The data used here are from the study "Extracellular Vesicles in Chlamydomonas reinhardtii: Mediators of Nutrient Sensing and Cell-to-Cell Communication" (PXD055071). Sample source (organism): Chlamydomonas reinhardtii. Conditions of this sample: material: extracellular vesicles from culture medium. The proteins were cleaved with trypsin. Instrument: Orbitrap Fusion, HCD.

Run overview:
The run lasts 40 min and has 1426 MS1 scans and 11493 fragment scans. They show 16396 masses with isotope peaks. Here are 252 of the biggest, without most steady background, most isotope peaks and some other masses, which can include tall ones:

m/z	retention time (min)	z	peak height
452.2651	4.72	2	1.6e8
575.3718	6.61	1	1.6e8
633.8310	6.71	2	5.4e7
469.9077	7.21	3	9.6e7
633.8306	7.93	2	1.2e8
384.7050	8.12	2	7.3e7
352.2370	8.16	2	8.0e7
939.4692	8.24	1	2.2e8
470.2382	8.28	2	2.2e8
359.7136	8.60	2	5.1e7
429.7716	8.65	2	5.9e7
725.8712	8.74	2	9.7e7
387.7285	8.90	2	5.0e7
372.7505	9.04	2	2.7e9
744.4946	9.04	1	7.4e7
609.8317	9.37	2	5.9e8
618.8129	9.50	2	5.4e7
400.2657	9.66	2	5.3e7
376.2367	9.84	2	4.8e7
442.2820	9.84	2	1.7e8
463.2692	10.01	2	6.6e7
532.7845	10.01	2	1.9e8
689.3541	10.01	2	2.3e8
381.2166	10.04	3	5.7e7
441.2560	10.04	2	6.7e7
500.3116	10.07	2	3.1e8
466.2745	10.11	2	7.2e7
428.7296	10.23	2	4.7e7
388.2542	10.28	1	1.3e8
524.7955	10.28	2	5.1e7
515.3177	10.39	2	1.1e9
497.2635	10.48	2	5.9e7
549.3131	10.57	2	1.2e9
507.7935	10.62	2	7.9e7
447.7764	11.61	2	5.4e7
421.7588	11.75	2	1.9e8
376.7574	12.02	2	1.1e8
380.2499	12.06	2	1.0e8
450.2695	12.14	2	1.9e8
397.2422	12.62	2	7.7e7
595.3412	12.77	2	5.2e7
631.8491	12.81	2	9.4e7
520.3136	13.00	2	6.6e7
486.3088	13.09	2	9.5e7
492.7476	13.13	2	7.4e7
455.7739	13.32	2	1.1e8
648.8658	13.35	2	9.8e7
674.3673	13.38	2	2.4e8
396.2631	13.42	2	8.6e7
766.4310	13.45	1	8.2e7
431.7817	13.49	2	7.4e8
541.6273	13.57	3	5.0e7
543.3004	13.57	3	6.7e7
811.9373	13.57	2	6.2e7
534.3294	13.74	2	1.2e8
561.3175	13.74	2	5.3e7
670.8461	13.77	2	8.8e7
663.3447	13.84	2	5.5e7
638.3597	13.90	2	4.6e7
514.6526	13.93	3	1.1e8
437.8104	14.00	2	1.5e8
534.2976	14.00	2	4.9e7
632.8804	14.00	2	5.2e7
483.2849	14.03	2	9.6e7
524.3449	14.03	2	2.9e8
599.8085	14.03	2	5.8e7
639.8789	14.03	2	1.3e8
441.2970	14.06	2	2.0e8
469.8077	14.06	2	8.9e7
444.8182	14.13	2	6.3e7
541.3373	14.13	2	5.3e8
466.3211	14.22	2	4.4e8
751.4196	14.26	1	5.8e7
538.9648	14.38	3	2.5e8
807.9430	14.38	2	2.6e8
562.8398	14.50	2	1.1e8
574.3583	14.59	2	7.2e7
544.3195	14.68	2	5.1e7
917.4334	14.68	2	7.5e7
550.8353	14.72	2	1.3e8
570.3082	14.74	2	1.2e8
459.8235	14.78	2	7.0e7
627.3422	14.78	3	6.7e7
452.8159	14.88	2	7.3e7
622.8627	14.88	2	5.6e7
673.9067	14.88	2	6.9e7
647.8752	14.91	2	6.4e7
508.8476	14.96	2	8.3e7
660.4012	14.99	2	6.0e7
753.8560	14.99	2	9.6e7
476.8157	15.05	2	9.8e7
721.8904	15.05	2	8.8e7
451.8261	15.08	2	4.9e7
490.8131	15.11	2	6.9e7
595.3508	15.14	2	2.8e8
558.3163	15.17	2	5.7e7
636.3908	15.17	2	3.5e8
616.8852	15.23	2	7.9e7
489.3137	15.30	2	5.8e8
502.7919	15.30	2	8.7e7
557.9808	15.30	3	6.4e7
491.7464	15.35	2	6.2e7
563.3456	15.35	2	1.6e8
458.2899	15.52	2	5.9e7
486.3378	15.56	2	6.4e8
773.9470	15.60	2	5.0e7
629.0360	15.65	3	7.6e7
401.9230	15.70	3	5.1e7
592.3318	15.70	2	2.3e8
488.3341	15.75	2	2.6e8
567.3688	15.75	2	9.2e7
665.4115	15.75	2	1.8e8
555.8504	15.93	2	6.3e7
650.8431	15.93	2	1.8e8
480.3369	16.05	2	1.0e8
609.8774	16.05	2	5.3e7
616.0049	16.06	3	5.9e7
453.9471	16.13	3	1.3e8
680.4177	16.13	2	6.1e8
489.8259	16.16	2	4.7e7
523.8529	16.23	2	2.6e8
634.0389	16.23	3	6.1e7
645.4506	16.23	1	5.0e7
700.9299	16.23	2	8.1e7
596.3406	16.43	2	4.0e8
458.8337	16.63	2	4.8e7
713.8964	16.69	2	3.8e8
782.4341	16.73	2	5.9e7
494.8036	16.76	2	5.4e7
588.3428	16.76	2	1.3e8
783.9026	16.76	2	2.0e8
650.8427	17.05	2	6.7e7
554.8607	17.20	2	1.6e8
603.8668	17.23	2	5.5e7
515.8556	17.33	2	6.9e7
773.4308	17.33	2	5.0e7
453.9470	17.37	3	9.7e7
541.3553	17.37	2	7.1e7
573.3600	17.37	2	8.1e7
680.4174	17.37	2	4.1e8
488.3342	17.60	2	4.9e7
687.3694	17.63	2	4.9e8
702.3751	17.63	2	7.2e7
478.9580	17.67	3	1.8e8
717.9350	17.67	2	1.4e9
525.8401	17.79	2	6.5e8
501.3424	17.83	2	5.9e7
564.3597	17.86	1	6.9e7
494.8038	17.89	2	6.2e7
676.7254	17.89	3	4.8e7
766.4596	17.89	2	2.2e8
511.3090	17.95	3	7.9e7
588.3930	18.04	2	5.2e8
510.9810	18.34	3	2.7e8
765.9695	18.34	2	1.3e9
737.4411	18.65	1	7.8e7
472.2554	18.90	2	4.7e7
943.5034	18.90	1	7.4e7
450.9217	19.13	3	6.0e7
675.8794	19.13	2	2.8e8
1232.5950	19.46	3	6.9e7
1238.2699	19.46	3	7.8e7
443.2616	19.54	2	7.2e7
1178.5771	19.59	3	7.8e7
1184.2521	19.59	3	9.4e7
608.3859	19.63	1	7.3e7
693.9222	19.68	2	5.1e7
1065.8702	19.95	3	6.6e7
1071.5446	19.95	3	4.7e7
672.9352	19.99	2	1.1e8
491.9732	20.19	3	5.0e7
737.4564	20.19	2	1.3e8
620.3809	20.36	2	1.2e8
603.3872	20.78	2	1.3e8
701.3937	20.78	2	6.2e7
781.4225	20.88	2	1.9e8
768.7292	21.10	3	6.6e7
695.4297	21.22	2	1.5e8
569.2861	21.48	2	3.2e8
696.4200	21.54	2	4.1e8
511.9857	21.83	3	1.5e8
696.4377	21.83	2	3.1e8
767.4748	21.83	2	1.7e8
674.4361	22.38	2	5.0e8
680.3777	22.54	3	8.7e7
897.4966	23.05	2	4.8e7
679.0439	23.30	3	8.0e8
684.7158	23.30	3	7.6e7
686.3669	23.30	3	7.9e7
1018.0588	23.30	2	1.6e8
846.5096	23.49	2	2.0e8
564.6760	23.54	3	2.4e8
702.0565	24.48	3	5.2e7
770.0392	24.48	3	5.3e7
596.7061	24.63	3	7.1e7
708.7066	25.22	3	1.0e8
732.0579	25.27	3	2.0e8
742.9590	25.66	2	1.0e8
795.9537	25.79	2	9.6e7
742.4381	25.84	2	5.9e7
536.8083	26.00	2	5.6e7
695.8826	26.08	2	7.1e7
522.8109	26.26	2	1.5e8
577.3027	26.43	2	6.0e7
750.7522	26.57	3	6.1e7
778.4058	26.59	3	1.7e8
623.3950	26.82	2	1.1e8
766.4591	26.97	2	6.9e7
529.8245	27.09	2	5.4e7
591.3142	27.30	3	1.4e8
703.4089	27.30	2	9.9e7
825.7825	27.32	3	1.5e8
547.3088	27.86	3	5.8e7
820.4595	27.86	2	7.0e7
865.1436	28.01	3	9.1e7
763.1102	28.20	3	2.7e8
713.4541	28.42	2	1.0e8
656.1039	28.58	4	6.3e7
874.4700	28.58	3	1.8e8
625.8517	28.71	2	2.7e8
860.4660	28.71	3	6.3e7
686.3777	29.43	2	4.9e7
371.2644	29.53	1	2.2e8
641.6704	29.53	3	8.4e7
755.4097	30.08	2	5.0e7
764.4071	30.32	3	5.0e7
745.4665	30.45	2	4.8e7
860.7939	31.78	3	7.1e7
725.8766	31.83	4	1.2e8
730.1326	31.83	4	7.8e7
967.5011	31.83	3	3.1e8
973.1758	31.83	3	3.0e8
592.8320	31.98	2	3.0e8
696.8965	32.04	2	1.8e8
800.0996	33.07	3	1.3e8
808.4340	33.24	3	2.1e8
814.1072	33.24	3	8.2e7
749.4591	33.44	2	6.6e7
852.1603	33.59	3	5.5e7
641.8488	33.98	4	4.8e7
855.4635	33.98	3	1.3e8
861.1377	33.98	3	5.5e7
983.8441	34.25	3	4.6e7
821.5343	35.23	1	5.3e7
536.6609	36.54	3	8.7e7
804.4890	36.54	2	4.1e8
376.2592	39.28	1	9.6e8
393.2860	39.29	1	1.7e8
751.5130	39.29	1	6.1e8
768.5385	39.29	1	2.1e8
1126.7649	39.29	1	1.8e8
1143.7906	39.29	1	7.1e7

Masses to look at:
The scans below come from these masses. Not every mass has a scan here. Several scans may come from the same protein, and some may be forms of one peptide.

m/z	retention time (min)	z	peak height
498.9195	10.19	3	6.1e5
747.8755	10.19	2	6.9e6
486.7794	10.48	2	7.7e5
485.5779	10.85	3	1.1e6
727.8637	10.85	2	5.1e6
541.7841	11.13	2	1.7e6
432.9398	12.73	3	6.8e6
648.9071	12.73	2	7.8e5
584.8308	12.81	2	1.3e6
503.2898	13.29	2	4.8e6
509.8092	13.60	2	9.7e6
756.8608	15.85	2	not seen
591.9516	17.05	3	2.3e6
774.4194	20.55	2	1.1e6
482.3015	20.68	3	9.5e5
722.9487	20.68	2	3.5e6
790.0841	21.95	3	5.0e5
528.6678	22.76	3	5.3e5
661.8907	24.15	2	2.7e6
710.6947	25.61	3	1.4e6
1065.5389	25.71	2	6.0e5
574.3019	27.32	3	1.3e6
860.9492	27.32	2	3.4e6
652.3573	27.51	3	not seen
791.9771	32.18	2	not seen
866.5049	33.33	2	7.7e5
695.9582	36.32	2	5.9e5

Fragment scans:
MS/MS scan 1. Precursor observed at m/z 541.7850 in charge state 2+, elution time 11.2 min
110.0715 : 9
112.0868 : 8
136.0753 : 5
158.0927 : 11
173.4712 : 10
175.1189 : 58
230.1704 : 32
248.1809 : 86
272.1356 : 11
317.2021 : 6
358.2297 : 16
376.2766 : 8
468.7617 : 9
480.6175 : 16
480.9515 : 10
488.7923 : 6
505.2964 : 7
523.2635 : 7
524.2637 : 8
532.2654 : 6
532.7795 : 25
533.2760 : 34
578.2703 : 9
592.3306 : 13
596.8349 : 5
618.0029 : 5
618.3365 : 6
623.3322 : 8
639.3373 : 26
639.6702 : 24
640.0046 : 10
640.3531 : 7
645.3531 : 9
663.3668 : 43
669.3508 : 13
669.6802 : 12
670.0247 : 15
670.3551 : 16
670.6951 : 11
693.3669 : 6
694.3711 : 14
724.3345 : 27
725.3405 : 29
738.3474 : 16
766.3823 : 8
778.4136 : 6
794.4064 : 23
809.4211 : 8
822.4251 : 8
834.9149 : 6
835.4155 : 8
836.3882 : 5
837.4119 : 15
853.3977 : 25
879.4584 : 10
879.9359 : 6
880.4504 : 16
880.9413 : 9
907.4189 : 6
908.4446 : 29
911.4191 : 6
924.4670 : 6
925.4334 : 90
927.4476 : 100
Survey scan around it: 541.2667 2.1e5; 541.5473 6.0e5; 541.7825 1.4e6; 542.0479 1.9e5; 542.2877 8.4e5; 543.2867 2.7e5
Best hit: [+229.1629]-QFSAMNR (98%)
Fragment ions:
  112.0868 immonium R-NH3
  158.0927 y1-NH3
  175.1189 y1
  230.1704 cleaved tag
  272.1356 y2-NH3
  358.2297 b1
  505.2964 b2
  532.7795 precursor-H2O^2+
  533.2760 precursor-NH3^2+
  578.2703 y5
  592.3306 b3
  645.3531 b4-H2O
  663.3668 b4
  725.3405 y6
  794.4064 b5
  880.4504 a6
  908.4446 b6

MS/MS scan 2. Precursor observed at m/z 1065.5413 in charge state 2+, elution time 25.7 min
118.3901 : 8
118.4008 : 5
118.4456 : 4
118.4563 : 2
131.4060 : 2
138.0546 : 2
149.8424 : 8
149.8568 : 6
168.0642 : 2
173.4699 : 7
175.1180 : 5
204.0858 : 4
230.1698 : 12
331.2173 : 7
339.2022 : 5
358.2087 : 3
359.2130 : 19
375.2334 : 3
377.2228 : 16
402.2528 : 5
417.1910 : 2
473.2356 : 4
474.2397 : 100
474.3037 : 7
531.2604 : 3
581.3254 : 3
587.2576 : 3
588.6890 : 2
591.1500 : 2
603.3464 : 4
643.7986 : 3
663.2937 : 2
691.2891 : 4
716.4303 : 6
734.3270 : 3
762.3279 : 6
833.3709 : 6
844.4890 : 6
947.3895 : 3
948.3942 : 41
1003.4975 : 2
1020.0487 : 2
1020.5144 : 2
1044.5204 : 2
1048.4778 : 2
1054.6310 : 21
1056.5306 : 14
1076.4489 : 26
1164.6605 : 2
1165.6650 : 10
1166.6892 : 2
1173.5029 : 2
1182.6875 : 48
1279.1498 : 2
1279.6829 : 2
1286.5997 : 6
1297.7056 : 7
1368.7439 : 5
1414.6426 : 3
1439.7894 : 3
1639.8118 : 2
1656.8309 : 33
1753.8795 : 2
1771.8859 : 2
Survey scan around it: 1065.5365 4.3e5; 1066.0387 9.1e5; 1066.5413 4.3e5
Best hit: [+229.1629]-EN[+0.9840]GC[+57.0215]AADQPIQLEVLSR (99%)
Fragment ions:
  175.1180 y1
  230.1698 cleaved tag
  331.2173 a1
  339.2022 internal QPI
  358.2087 y3-NH3
  359.2130 b1
  375.2334 y3
  474.2397 b2
  474.3037 y4
  531.2604 b3
  581.3254 internal PIQLE
  603.3464 y5
  663.2937 a4
  691.2891 b4
  716.4303 y6
  762.3279 b5
  833.3709 b6
  844.4890 y7
  948.3942 b7
  1054.6310 y9
  1056.5306 precursor-H2O^2+
  1076.4489 b8
  1164.6605 y10-H2O
  1165.6650 y10-NH3
  1173.5029 b9
  1182.6875 y10
  1279.6829 y11-H2O
  1286.5997 b10
  1297.7056 y11
  1368.7439 y12
  1414.6426 b11
  1439.7894 y13
  1639.8118 y15-NH3
  1656.8309 y15
  1753.8795 y16-H2O
  1771.8859 y16

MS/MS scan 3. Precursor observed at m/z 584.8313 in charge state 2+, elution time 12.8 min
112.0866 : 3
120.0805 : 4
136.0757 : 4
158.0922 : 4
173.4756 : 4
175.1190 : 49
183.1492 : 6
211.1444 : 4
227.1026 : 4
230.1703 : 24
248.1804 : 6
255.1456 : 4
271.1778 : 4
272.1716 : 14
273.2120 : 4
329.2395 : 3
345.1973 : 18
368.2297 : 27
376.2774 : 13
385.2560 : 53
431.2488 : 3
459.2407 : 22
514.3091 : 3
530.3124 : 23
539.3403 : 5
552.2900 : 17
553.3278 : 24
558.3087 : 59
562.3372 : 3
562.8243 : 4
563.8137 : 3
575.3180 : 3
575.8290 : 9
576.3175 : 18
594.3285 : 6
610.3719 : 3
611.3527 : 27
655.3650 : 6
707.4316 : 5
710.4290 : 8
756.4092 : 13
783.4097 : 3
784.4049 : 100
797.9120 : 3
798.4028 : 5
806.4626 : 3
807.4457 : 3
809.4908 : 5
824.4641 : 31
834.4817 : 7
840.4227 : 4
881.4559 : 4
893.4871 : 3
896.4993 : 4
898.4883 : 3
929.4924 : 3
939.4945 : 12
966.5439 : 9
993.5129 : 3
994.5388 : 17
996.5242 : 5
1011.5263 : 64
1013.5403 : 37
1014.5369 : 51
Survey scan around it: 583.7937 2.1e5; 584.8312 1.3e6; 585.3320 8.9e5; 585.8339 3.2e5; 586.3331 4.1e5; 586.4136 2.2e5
Best hit: [+229.1629]-DNVPEPIR (99%)
Fragment ions:
  112.0866 immonium R-NH3
  158.0922 y1-NH3
  175.1190 y1
  183.1492 internal PI-CO
  211.1444 internal PI
  227.1026 internal PE
  230.1703 cleaved tag
  271.1778 y2-NH3
  345.1973 b1
  368.2297 y3-NH3
  385.2560 y3
  431.2488 a2
  459.2407 b2
  530.3124 a3
  558.3087 b3
  575.8290 precursor-H2O^2+
  576.3175 precursor-NH3^2+
  594.3285 y5-NH3
  611.3527 y5
  655.3650 b4
  756.4092 a5
  784.4049 b5
  824.4641 y7
  881.4559 b6
  966.5439 a7
  994.5388 b7

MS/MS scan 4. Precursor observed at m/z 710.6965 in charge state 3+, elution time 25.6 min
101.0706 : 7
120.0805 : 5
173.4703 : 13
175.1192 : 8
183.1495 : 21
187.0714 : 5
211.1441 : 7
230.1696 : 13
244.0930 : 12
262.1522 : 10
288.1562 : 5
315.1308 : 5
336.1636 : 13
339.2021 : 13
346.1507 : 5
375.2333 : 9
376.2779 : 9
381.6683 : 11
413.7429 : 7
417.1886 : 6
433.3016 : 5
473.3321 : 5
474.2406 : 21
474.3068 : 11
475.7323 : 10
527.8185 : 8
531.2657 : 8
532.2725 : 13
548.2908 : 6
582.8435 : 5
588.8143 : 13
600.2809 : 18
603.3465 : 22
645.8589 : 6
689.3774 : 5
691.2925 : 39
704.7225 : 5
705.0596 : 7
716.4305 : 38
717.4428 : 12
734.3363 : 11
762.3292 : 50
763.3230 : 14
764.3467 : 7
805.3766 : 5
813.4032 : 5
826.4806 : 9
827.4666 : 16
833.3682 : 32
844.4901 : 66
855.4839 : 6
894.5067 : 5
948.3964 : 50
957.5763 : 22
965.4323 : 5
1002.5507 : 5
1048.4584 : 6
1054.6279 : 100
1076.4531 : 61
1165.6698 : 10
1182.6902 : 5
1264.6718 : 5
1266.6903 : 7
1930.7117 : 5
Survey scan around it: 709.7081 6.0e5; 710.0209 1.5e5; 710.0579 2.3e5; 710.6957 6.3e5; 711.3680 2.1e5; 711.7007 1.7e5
Same neutral mass as scan 2, at another charge and at about the same time. The peaks in common include scan 2's y1, y3, y4, y5, y6, y7, y9 and y10.
Best hit: [+229.1629]-EN[+0.9840]GC[+57.0215]AADQPIQLEVLSR (98%)
Fragment ions:
  101.0706 immonium Q
  175.1192 y1
  183.1495 internal PI-CO
  187.0714 internal AD
  211.1441 internal PI
  230.1696 cleaved tag
  244.0930 internal DQ
  262.1522 y2
  315.1308 internal ADQ
  339.2021 internal QPI
  375.2333 y3
  413.7429 y7-H2O^2+
  474.2406 b2
  474.3068 y4
  527.8185 y9^2+
  531.2657 b3
  582.8435 y10-H2O^2+
  603.3465 y5
  691.2925 b4
  716.4305 y6
  734.3363 a5
  762.3292 b5
  805.3766 a6
  826.4806 y7-H2O
  827.4666 y7-NH3
  833.3682 b6
  844.4901 y7
  948.3964 b7
  957.5763 y8
  1048.4584 a8
  1054.6279 y9
  1076.4531 b8
  1165.6698 y10-NH3
  1182.6902 y10

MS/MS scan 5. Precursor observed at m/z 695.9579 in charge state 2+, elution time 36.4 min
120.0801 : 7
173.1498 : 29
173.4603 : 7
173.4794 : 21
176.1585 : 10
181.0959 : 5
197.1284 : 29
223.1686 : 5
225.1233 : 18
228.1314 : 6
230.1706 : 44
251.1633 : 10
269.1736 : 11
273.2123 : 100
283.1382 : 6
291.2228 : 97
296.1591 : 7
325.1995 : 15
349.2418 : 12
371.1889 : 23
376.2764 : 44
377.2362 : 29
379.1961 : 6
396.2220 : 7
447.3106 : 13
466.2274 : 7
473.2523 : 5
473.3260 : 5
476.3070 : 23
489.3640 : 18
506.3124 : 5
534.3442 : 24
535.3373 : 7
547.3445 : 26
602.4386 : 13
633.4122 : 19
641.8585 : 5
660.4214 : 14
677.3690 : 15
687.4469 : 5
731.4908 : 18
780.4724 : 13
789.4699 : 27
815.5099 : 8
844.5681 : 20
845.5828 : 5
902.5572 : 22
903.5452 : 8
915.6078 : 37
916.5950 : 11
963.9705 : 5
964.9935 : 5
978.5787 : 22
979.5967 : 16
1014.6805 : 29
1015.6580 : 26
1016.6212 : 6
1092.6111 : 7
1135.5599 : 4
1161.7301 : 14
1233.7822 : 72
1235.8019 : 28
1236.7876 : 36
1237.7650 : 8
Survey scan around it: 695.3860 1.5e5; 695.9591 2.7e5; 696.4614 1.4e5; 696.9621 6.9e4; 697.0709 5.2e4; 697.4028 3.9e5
Best hit: [+229.1629]-FVALELLK[+229.1629] (99%)
Fragment ions:
  120.0801 immonium F
  230.1706 cleaved tag
  349.2418 a1
  376.2764 y1
  377.2362 b1
  476.3070 b2
  489.3640 y2
  547.3445 b3
  602.4386 y3
  660.4214 b4
  687.4469 precursor-NH3^2+
  731.4908 y4
  789.4699 b5
  844.5681 y5
  902.5572 b6
  915.6078 y6
  1014.6805 y7
  1015.6580 b7

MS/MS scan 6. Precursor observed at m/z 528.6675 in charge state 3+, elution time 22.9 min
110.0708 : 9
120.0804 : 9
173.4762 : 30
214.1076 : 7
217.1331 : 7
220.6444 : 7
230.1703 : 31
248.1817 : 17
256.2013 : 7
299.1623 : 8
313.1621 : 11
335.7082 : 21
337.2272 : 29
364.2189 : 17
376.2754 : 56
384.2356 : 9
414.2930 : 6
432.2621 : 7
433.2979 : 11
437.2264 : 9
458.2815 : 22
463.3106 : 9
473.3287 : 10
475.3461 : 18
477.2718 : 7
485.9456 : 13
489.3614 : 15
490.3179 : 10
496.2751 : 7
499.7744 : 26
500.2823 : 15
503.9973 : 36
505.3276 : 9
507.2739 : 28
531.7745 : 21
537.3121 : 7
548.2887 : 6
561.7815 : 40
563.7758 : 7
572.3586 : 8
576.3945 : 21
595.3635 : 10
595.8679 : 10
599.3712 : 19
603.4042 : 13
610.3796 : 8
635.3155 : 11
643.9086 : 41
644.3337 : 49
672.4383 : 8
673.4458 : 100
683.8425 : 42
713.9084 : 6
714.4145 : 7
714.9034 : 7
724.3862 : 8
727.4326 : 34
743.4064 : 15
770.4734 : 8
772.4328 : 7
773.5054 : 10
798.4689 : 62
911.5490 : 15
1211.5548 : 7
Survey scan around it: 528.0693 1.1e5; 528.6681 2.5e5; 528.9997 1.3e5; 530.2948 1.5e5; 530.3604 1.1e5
Best hit: [+229.1629]-AAGAVAGAIPTVK[+229.1629] (99%)
Fragment ions:
  230.1703 cleaved tag
  337.2272 y4^2+
  376.2754 y1
  475.3461 y2
  576.3945 y3
  599.3712 b5
  673.4458 y4
  727.4326 b7
  770.4734 a8
  798.4689 b8
  911.5490 b9

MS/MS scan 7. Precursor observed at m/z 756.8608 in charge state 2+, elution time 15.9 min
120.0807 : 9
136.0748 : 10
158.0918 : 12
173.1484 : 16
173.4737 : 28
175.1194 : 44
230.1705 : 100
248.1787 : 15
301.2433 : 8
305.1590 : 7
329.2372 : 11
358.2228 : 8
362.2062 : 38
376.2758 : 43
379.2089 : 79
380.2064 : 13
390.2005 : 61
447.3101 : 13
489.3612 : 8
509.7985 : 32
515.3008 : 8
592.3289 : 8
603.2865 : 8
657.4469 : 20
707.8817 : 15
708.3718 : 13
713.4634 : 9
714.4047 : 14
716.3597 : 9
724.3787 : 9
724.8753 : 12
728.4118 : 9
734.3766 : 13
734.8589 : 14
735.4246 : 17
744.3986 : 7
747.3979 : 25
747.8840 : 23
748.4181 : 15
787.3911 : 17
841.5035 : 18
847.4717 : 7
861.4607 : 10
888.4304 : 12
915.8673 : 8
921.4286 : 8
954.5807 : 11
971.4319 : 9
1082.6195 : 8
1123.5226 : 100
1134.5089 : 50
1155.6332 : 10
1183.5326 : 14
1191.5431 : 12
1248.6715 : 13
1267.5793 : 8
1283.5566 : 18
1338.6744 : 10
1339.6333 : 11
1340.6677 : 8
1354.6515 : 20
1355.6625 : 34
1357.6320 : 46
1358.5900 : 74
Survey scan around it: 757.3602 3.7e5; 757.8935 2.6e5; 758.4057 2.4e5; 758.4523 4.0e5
Best hit: [+229.1629]-C[+57.0215]PAGTATMDGFR (85%); or something unlisted (15%)
Fragment ions:
  120.0807 immonium F
  158.0918 y1-NH3
  175.1194 y1
  230.1705 cleaved tag
  305.1590 y2-NH3
  362.2062 a1
  379.2089 y3
  390.2005 b1
  716.3597 b5
  787.3911 b6
  888.4304 b7
  1123.5226 y11
  1134.5089 b9
  1191.5431 b10

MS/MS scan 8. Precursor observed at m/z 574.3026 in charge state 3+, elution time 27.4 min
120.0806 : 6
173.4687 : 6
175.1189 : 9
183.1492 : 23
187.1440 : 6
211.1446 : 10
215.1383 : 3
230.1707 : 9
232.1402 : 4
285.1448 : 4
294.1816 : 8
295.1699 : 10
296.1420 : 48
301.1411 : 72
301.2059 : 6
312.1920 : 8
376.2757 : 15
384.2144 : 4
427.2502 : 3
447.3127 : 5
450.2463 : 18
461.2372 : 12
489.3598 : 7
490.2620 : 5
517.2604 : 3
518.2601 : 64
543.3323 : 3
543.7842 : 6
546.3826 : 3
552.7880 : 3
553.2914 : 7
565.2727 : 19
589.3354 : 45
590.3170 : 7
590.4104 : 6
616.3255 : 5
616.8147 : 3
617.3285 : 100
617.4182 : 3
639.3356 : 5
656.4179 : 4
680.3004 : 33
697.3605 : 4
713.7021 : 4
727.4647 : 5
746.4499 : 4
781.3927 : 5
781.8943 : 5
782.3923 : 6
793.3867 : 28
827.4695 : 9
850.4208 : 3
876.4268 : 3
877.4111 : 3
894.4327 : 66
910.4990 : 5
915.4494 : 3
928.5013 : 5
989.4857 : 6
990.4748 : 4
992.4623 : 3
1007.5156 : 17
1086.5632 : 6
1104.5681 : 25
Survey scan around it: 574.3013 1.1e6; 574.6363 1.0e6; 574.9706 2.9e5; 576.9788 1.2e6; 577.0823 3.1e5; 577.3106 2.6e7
Best hit: [+229.1629]-AC[+57.0215]GVPLTLDDFQR (99%)
Fragment ions:
  120.0806 immonium F
  175.1189 y1
  183.1492 internal PL-CO
  187.1440 internal LT-CO
  211.1446 internal PL
  215.1383 internal LT
  230.1707 cleaved tag
  294.1816 internal PLT-H2O
  301.2059 b1
  312.1920 internal PLT
  450.2463 y3
  461.2372 b2
  490.2620 a3
  518.2601 b3
  543.7842 y9-H2O^2+
  552.7880 y9^2+
  565.2727 y4
  589.3354 a4
  617.3285 b4
  680.3004 y5
  793.3867 y6
  827.4695 b6
  876.4268 y7-H2O
  877.4111 y7-NH3
  894.4327 y7
  910.4990 b7-H2O
  1007.5156 y8
  1086.5632 y9-H2O
  1104.5681 y9

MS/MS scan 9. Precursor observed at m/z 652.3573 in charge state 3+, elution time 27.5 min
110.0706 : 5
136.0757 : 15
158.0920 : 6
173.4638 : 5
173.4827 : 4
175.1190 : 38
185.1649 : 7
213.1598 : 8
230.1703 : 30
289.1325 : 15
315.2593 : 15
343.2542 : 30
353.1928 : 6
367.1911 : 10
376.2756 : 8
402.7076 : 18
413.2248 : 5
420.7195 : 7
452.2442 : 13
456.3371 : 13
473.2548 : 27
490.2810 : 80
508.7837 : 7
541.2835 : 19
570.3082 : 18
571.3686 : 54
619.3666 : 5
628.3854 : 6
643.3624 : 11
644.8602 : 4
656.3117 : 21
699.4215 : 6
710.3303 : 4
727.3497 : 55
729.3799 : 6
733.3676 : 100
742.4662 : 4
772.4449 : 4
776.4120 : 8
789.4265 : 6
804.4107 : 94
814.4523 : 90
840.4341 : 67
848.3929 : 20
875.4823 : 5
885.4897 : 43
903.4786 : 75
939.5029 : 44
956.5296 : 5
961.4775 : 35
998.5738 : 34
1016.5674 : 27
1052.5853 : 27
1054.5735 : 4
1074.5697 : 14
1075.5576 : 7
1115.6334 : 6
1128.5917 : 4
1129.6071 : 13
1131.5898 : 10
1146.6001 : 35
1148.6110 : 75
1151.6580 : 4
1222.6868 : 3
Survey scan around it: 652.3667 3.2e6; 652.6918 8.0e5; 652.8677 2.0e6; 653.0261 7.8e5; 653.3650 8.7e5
Best hit: [+229.1629]-QDPYAVLVLADQTHR (99%)
Fragment ions:
  110.0706 immonium H
  136.0757 immonium Y
  158.0920 y1-NH3
  175.1190 y1
  185.1649 internal VL-CO
  213.1598 internal VL
  230.1703 cleaved tag
  413.2248 y3
  420.7195 y7^2+
  473.2548 b2
  541.2835 y4
  570.3082 b3
  656.3117 y5
  727.3497 y6
  733.3676 b4
  776.4120 a5
  804.4107 b5
  840.4341 y7
  875.4823 a6
  903.4786 b6
  939.5029 y8
  1016.5674 b7
  1052.5853 y9
  1115.6334 b8
  1151.6580 y10
  1222.6868 y11

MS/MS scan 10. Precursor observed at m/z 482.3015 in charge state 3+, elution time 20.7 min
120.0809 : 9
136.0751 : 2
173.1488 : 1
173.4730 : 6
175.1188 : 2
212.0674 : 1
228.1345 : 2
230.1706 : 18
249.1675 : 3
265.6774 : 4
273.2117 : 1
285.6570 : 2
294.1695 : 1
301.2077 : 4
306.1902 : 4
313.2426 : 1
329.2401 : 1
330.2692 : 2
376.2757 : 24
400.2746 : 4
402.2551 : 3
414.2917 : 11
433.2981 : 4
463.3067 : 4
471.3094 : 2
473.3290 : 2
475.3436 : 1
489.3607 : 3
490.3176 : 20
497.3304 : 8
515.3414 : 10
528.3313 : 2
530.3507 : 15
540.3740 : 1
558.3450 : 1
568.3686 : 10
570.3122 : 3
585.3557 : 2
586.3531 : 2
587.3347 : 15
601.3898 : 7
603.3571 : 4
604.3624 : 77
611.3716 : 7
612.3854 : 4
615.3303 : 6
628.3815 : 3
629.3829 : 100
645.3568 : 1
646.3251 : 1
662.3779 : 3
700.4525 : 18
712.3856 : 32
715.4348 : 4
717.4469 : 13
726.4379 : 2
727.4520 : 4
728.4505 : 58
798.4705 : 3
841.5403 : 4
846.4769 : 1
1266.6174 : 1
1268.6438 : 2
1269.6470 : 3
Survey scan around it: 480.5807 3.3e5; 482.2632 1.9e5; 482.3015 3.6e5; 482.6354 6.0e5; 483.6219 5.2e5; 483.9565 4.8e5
Best hit: [+229.1629]-AITNVINNK[+229.1629] (99%)
Fragment ions:
  228.1345 internal IN
  230.1706 cleaved tag
  273.2117 a1
  294.1695 y3-NH3^2+
  301.2077 b1
  376.2757 y1
  414.2917 b2
  490.3176 y2
  497.3304 b3-H2O
  515.3414 b3
  586.3531 y3-H2O
  587.3347 y3-NH3
  601.3898 a4
  604.3624 y3
  611.3716 b4-H2O
  629.3829 b4
  700.4525 a5
  717.4469 y4
  728.4505 b5
  841.5403 b6

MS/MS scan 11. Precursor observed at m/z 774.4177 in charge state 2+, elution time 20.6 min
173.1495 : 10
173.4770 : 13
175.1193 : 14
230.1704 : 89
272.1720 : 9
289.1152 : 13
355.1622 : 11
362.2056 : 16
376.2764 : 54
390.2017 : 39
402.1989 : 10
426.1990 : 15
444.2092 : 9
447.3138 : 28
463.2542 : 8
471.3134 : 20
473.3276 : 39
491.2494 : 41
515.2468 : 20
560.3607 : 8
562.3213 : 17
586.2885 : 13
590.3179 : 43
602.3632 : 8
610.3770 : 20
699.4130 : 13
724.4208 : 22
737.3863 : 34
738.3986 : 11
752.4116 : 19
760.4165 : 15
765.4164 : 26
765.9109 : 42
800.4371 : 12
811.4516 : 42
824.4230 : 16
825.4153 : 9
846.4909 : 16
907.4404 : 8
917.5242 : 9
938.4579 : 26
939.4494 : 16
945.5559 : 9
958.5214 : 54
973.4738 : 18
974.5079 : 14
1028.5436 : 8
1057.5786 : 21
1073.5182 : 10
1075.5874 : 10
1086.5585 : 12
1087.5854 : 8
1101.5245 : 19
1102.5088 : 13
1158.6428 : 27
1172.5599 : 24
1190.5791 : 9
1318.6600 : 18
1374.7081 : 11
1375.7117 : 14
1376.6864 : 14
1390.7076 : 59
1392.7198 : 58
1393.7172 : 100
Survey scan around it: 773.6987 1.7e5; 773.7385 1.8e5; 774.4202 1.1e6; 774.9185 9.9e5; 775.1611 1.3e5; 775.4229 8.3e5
Best hit: [+229.1629]-C[+57.0215]TVFSNYAK[+229.1629] (99%)
Fragment ions:
  230.1704 cleaved tag
  362.2056 a1
  376.2764 y1
  390.2017 b1
  447.3138 y2
  463.2542 a2
  491.2494 b2
  562.3213 a3
  590.3179 b3
  610.3770 y3
  724.4208 y4
  737.3863 b4
  765.4164 precursor-H2O^2+
  765.9109 precursor-NH3^2+
  811.4516 y5
  824.4230 b5
  938.4579 b6
  958.5214 y6
  1101.5245 b7
  1158.6428 y8
  1172.5599 b8

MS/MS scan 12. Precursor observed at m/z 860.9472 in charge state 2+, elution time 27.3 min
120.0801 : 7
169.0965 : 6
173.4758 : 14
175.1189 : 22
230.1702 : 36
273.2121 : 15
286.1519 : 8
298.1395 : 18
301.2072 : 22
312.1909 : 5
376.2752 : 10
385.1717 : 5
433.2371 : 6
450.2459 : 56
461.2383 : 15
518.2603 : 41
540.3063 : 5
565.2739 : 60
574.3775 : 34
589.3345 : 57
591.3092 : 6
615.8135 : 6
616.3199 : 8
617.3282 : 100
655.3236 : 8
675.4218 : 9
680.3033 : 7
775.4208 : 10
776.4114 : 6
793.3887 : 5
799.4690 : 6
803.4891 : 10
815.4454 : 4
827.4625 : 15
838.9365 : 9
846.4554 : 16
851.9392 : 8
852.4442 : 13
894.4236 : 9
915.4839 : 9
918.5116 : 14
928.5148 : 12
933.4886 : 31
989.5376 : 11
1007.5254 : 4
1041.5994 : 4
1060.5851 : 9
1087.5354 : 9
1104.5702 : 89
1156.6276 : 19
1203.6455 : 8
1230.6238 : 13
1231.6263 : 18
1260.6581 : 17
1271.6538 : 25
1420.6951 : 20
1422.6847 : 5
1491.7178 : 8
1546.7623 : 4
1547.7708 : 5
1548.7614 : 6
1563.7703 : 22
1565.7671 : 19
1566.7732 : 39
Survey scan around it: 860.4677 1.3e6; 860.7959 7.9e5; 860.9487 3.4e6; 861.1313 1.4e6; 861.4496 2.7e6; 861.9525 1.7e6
Same neutral mass as scan 8, at another charge and at about the same time. The peaks in common include that scan's y1, y3, y4, y5, y6, y7, y8 and y9.
Best hit: [+229.1629]-AC[+57.0215]GVPLTLDDFQR (99%)
Fragment ions:
  120.0801 immonium F
  175.1189 y1
  230.1702 cleaved tag
  273.2121 a1
  286.1519 y2-NH3
  301.2072 b1
  312.1909 internal PLT
  450.2459 y3
  461.2383 b2
  518.2603 b3
  540.3063 internal PLTLD
  565.2739 y4
  589.3345 a4
  617.3282 b4
  680.3033 y5
  793.3887 y6
  799.4690 a6
  827.4625 b6
  851.9392 precursor-H2O^2+
  852.4442 precursor-NH3^2+
  894.4236 y7
  928.5148 b7
  1007.5254 y8
  1041.5994 b8
  1087.5354 y9-NH3
  1104.5702 y9
  1156.6276 b9
  1203.6455 y10
  1260.6581 y11
  1271.6538 b10
  1420.6951 y12
  1546.7623 b12
  1547.7708 b12 M+1
  1548.7614 b12 M+2

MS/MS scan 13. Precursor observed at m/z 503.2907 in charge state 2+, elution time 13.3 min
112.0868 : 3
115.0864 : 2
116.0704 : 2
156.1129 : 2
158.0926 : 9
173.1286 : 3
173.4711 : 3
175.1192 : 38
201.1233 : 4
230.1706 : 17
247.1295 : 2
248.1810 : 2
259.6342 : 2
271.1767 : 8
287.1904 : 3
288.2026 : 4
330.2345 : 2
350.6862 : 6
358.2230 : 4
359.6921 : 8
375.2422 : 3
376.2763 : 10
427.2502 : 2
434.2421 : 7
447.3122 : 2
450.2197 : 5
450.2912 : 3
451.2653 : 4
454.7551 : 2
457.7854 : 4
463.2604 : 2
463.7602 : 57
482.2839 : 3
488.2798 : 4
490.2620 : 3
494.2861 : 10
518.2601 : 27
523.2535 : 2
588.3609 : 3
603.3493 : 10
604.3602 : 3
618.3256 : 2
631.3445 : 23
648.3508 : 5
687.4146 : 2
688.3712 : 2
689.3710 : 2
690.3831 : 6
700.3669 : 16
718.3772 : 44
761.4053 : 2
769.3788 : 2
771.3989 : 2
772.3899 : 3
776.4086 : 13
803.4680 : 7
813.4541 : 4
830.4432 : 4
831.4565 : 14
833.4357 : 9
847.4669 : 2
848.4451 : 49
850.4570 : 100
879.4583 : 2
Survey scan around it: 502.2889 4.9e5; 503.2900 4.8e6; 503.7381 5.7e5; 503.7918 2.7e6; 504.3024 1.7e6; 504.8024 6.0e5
Best hit: [+229.1629]-GAC[+57.0215]ISLR (90%)
Fragment ions:
  112.0868 immonium R-NH3
  158.0926 y1-NH3
  175.1192 y1
  230.1706 cleaved tag
  271.1767 y2-NH3
  287.1904 b1
  288.2026 y2
  330.2345 a2
  490.2620 a3
  494.2861 precursor-H2O^2+
  518.2601 b3
  603.3493 a4
  631.3445 b4
  648.3508 y5
  690.3831 a5
  700.3669 b5-H2O
  718.3772 b5
  803.4680 a6
  813.4541 b6-H2O
  831.4565 b6

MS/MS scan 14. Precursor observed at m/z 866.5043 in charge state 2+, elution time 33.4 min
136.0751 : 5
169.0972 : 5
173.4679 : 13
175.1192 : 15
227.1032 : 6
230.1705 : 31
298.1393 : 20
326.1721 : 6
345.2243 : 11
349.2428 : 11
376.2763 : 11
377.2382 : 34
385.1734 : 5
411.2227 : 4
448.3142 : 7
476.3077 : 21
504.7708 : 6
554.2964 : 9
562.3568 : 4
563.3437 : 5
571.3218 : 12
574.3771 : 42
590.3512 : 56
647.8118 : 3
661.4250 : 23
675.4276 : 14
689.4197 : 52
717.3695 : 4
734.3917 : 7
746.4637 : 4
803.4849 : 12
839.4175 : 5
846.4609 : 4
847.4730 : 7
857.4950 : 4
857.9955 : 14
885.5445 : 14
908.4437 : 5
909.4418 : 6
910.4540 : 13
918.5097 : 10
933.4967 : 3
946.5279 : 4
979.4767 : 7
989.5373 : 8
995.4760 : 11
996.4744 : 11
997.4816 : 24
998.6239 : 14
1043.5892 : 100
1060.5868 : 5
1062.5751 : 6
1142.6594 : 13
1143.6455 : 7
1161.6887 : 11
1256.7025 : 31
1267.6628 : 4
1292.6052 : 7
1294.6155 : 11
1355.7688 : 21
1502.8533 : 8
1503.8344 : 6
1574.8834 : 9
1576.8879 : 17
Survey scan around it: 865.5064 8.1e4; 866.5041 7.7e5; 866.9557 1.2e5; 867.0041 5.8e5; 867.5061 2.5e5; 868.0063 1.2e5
Best hit: [+229.1629]-FVNVPVLYPEVAR (99%)
Fragment ions:
  136.0751 immonium Y
  175.1192 y1
  227.1032 internal PE
  230.1705 cleaved tag
  326.1721 internal PEV
  345.2243 y3
  349.2428 a1
  377.2382 b1
  448.3142 a2
  476.3077 b2
  554.2964 y5-NH3
  562.3568 a3
  571.3218 y5
  590.3512 b3
  661.4250 a4
  689.4197 b4
  847.4730 y7
  857.4950 precursor-H2O^2+
  857.9955 precursor-NH3^2+
  885.5445 b6
  998.6239 b7
  1043.5892 y9
  1142.6594 y10
  1161.6887 b8
  1256.7025 y11
  1355.7688 y12

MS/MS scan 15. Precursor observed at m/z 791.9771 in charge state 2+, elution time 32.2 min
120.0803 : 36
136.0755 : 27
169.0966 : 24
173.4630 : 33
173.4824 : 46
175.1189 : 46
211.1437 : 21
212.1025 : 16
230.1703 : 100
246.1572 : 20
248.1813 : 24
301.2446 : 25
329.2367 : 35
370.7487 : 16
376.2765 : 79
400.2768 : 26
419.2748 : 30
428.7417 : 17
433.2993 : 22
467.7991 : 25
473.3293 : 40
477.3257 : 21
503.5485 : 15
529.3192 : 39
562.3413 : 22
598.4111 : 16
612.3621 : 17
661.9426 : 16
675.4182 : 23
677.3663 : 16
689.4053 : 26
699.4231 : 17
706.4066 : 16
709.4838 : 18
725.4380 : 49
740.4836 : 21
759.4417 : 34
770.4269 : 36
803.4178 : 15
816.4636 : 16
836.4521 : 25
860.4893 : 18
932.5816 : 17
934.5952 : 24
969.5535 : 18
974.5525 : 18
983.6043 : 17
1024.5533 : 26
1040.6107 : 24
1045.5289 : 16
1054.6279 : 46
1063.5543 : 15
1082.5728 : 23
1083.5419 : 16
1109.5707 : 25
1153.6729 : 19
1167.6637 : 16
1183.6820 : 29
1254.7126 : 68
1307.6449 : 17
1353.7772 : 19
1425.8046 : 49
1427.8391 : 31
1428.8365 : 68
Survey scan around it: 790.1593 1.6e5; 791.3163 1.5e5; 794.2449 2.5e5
Best hit: [+229.1629]-VAEAQQLALALAR (99%)
Fragment ions:
  175.1189 y1
  230.1703 cleaved tag
  246.1572 y2
  301.2446 a1
  329.2367 b1
  400.2768 b2
  529.3192 b3
  969.5535 b7
  983.6043 y9
  1040.6107 b8
  1054.6279 y10
  1153.6729 b9
  1183.6820 y11
  1254.7126 y12

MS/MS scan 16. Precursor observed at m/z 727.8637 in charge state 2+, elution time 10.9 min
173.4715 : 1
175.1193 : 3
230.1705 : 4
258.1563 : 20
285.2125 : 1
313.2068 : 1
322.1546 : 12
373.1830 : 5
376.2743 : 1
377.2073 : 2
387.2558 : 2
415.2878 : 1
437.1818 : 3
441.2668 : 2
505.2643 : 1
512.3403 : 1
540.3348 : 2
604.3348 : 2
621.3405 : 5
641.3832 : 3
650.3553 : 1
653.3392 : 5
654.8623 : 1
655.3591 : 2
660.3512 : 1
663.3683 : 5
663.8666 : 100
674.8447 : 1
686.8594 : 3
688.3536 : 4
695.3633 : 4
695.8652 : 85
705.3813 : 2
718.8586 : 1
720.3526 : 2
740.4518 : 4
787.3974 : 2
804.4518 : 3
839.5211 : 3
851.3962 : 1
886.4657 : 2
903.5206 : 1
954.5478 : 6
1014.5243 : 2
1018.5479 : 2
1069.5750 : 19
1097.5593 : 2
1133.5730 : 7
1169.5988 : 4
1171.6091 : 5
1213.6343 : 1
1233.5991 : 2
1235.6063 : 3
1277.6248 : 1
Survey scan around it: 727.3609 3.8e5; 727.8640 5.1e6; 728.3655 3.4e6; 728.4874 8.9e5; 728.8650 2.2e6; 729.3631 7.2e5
Best hit: [+229.1629]-M[+15.9949]QVTVVDDM[+15.9949]R (90%)
Fragment ions:
  175.1193 y1
  230.1705 cleaved tag
  258.1563 y2-CH4SO
  322.1546 y2
  373.1830 y3-CH4SO
  377.2073 b1
  437.1818 y3
  441.2668 b2-CH4SO
  505.2643 b2
  540.3348 b3-CH4SO
  604.3348 b3
  641.3832 b4-CH4SO
  688.3536 b4-NH3
  695.8652 precursor-CH4SO^2+
  705.3813 b4
  718.8586 precursor-H2O^2+
  740.4518 b5-CH4SO
  787.3974 y7-CH4SO
  804.4518 b5
  839.5211 b6-CH4SO
  851.3962 y7
  886.4657 y8-CH4SO
  903.5206 b6
  954.5478 b7-CH4SO
  1014.5243 y9-CH4SO
  1018.5479 b7
  1069.5750 b8-CH4SO
  1133.5730 b8

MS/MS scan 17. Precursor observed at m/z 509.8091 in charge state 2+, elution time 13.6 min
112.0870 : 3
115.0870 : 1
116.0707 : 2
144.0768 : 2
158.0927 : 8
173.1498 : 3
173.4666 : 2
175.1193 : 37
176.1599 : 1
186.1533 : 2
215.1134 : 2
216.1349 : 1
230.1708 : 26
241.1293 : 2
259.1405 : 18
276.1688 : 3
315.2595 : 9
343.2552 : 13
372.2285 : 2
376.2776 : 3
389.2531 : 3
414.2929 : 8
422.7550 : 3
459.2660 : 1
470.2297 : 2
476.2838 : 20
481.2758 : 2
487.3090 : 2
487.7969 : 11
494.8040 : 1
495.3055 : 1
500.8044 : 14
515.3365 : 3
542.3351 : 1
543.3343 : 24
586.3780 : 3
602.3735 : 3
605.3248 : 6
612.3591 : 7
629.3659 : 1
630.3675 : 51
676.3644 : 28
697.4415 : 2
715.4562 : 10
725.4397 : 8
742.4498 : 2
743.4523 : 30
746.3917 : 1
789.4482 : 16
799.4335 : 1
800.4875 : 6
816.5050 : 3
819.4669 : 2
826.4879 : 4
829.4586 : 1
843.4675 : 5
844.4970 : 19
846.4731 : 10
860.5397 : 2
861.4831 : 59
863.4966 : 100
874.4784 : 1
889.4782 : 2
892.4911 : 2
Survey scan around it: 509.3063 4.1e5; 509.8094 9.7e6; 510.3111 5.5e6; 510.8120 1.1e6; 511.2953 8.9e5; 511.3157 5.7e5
Best hit: [+229.1629]-LAESITR (95%)
Fragment ions:
  112.0870 immonium R-NH3
  158.0927 y1-NH3
  175.1193 y1
  230.1708 cleaved tag
  259.1405 y2-NH3
  276.1688 y2
  315.2595 a1
  343.2552 b1
  372.2285 y3-NH3
  389.2531 y3
  414.2929 b2
  476.2838 y4
  500.8044 precursor-H2O^2+
  515.3365 a3
  543.3343 b3
  602.3735 a4
  605.3248 y5
  612.3591 b4-H2O
  630.3675 b4
  676.3644 y6
  715.4562 a5
  725.4397 b5-H2O
  743.4523 b5
  816.5050 a6
  826.4879 b6-H2O
  844.4970 b6

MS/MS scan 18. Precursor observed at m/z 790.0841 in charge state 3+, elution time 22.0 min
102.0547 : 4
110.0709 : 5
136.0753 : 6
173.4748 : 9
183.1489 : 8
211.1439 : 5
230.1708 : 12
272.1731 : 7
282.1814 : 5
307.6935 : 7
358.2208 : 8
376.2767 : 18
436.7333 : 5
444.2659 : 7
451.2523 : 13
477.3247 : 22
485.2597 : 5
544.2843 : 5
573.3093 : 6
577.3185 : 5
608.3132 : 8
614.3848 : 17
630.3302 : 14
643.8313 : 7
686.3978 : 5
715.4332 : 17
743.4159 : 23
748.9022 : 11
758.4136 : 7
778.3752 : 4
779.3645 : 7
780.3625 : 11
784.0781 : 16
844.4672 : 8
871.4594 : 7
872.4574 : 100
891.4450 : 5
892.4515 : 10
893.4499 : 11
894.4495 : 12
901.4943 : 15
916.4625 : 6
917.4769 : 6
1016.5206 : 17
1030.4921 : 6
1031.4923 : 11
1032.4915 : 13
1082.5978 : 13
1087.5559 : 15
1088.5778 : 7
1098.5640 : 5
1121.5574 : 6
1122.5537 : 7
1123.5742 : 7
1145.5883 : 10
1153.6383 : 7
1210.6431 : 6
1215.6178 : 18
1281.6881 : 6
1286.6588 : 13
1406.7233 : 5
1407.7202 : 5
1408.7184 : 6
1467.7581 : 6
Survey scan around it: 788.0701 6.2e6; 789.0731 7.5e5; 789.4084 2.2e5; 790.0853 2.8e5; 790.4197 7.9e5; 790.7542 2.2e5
Best hit: [+229.1629]-VDEGLEPLAGAADGETHTK[+229.1629] (99%)
Fragment ions:
  102.0547 immonium E
  110.0709 immonium H
  183.1489 internal PL-CO
  211.1439 internal PL
  230.1708 cleaved tag
  282.1814 internal PLA
  307.6935 y3^2+
  358.2208 y4^2+
  376.2767 y1
  444.2659 b2
  451.2523 y6^2+
  477.3247 y2
  544.2843 y8^2+
  573.3093 b3
  608.3132 y10^2+
  614.3848 y3
  630.3302 b4
  643.8313 y11^2+
  715.4332 y4
  743.4159 b5
  748.9022 y13^2+
  784.0781 precursor-H2O^3+
  844.4672 y5
  872.4574 b6
  901.4943 y6
  1016.5206 y7
  1082.5978 b8
  1087.5559 y8
  1153.6383 b9
  1210.6431 b10
  1215.6178 y10
  1281.6881 b11
  1286.6588 y11
  1467.7581 b13

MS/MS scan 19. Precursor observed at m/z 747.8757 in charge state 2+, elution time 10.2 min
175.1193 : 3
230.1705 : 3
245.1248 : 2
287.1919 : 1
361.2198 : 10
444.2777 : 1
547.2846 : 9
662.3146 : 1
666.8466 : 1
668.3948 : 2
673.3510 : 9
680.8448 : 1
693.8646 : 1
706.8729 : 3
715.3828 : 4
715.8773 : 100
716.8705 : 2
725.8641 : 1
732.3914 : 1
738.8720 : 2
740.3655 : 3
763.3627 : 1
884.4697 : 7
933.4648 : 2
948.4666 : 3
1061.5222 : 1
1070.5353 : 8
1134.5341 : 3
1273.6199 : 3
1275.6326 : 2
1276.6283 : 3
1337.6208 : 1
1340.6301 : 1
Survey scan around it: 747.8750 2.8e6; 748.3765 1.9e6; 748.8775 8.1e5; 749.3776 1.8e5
Best hit: [+229.1629]-GM[+15.9949]QGLTDADVSR (99%)
Fragment ions:
  175.1193 y1
  230.1705 cleaved tag
  245.1248 y2-NH3
  287.1919 b1
  361.2198 y3
  547.2846 y5
  662.3146 y6
  668.3948 b5-CH4SO
  715.8773 precursor-CH4SO^2+
  732.3914 b5
  738.8720 precursor-H2O^2+
  763.3627 y7
  884.4697 b7-CH4SO
  933.4648 y9
  948.4666 b7
  1061.5222 y10
  1070.5353 b9-CH4SO
  1134.5341 b9

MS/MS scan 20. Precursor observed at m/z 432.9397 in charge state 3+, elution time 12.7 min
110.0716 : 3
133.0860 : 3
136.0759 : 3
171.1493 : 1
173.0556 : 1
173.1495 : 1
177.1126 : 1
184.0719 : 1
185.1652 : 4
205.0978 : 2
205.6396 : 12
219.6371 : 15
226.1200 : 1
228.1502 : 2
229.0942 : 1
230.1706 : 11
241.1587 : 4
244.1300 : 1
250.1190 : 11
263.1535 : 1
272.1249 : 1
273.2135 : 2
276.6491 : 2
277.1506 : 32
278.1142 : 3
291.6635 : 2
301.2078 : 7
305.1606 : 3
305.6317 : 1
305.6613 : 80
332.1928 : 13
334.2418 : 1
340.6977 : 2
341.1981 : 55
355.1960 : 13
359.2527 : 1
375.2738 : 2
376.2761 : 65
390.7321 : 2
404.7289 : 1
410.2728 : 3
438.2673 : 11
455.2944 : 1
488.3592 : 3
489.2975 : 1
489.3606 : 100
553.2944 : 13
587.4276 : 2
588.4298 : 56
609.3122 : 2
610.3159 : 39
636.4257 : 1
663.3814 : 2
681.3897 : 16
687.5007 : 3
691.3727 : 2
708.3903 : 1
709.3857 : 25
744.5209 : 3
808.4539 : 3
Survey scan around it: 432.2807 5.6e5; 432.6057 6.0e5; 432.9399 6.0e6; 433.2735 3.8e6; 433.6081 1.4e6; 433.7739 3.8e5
Best hit: [+229.1629]-AHDGVVLK[+229.1629] (99%)
Fragment ions:
  110.0716 immonium H
  173.0556 internal DG
  219.6371 b2^2+
  230.1706 cleaved tag
  272.1249 internal DGV
  273.2135 a1
  277.1506 b3^2+
  301.2078 b1
  305.6613 b4^2+
  355.1960 b5^2+
  359.2527 y1-NH3
  376.2761 y1
  404.7289 b6^2+
  410.2728 a2
  438.2673 b2
  489.3606 y2
  553.2944 b3
  588.4298 y3
  610.3159 b4
  681.3897 a5
  687.5007 y4
  691.3727 b5-H2O
  709.3857 b5
  744.5209 y5
  808.4539 b6

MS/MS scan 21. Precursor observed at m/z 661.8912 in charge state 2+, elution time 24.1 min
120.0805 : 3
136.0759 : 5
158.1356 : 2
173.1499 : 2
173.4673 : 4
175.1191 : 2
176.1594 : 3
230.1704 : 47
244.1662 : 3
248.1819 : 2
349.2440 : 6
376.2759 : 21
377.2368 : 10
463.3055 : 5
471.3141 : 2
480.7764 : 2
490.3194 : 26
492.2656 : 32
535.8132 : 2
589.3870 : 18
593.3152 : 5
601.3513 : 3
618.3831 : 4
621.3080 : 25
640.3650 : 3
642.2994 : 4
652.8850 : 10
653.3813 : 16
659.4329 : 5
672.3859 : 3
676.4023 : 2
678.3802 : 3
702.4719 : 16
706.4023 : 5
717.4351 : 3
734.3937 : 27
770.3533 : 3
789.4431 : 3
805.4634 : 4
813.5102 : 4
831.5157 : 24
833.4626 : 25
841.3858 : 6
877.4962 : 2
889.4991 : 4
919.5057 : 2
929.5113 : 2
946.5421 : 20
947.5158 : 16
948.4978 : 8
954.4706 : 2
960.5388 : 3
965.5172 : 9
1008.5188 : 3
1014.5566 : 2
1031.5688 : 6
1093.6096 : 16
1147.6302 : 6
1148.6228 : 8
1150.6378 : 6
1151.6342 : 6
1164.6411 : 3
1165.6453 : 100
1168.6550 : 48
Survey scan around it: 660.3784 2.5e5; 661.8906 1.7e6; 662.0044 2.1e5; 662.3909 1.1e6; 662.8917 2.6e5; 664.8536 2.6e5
Best hit: [+229.1629]-FDELVNK[+229.1629] (95%)
Fragment ions:
  120.0805 immonium F
  230.1704 cleaved tag
  349.2440 a1
  376.2759 y1
  377.2368 b1
  490.3194 y2
  492.2656 b2
  589.3870 y3
  593.3152 a3
  621.3080 b3
  652.8850 precursor-H2O^2+
  653.3813 precursor-NH3^2+
  702.4719 y4
  706.4023 a4
  734.3937 b4
  805.4634 a5
  813.5102 y5-H2O
  831.5157 y5
  833.4626 b5
  946.5421 y6

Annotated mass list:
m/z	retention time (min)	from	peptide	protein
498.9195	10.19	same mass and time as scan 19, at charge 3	[+229.1629]-GM[+15.9949]QGLTDADVSR	Uncharacterized protein (A8IPQ9)
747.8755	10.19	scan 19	[+229.1629]-GM[+15.9949]QGLTDADVSR	Uncharacterized protein (A8IPQ9)
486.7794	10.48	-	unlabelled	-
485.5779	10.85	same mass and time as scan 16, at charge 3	[+229.1629]-M[+15.9949]QVTVVDDM[+15.9949]R	Intraflagellar transport protein 80 (A5Z0S9)
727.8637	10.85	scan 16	[+229.1629]-M[+15.9949]QVTVVDDM[+15.9949]R	Intraflagellar transport protein 80 (A5Z0S9)
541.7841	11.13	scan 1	[+229.1629]-QFSAMNR	Uncharacterized protein (A8IPQ9)
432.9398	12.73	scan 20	[+229.1629]-AHDGVVLK[+229.1629]	Intraflagellar transport protein 80 (A5Z0S9)
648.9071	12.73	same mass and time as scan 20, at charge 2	[+229.1629]-AHDGVVLK[+229.1629]	Intraflagellar transport protein 80 (A5Z0S9)
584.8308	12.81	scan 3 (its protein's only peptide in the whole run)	[+229.1629]-DNVPEPIR	Importin N-terminal domain-containing protein (A0A2K3E0S6) (rests on one peptide)
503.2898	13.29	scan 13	[+229.1629]-GAC[+57.0215]ISLR	Intraflagellar transport protein 80 (A5Z0S9)
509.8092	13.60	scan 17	[+229.1629]-LAESITR	Intraflagellar transport protein 80 (A5Z0S9)
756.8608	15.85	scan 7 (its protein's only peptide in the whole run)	[+229.1629]-C[+57.0215]PAGTATMDGFR	Tyrosine-protein kinase ephrin type A/B receptor-like domain-containing protein (A0A2K3DRK8) (rests on one peptide)
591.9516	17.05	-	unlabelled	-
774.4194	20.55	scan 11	[+229.1629]-C[+57.0215]TVFSNYAK[+229.1629]	EZY10
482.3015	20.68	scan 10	[+229.1629]-AITNVINNK[+229.1629]	EZY10
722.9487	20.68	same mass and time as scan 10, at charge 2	[+229.1629]-AITNVINNK[+229.1629]	EZY10
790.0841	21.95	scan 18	[+229.1629]-VDEGLEPLAGAADGETHTK[+229.1629]	fructose-bisphosphate aldolase (A8I9H5)
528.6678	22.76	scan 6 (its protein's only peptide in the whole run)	[+229.1629]-AAGAVAGAIPTVK[+229.1629]	Uncharacterized protein (A8JCS8) (rests on one peptide)
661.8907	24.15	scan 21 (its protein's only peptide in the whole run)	[+229.1629]-FDELVNK[+229.1629]	Right handed beta helix domain-containing protein (A0A2K3DCU8) (rests on one peptide)
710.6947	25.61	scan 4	[+229.1629]-EN[+0.9840]GC[+57.0215]AADQPIQLEVLSR	Uncharacterized protein (A8IPQ9)
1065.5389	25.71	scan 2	[+229.1629]-EN[+0.9840]GC[+57.0215]AADQPIQLEVLSR	Uncharacterized protein (A8IPQ9)
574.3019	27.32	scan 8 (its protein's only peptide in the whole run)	[+229.1629]-AC[+57.0215]GVPLTLDDFQR	dihydroxy-acid dehydratase (A8IX80) (rests on one peptide)
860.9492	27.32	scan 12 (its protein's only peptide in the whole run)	[+229.1629]-AC[+57.0215]GVPLTLDDFQR	dihydroxy-acid dehydratase (A8IX80) (rests on one peptide)
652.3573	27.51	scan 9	[+229.1629]-QDPYAVLVLADQTHR	Uncharacterized protein (A8IPQ9)
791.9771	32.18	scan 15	[+229.1629]-VAEAQQLALALAR	fructose-bisphosphate aldolase (A8I9H5)
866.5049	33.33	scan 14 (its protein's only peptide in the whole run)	[+229.1629]-FVNVPVLYPEVAR	Uncharacterized protein (A0A2K3DCH8) (rests on one peptide)
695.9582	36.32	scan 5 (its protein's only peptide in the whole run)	[+229.1629]-FVALELLK[+229.1629]	fumarate hydratase (A8HYA9) (rests on one peptide)

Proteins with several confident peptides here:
- Scans 1, 2, 4, 9 and 19: 4 peptides of Uncharacterized protein (CHLRE_17g705000v5, A8IPQ9). These scans cover residues 33-47, 431-447, 450-456 and 505-516 of its 613 residues.
- Scans 10 and 11: 2 peptides of Adrenodoxin reductase (EZY10, A2PZC1). These scans cover residues 190-198 and 320-328 of its 504 residues.
- Scans 13, 16, 17 and 20: 4 peptides of Intraflagellar transport protein 80 (CHLRE_03g204150v5, A5Z0S9). These scans cover residues 105-111, 184-191, 307-316 and 723-729 of its 765 residues.
- Scans 15 and 18: 2 peptides of fructose-bisphosphate aldolase (CHLRE_02g093450v5, A8I9H5). These scans cover residues 97-115 and 314-326 of its 370 residues.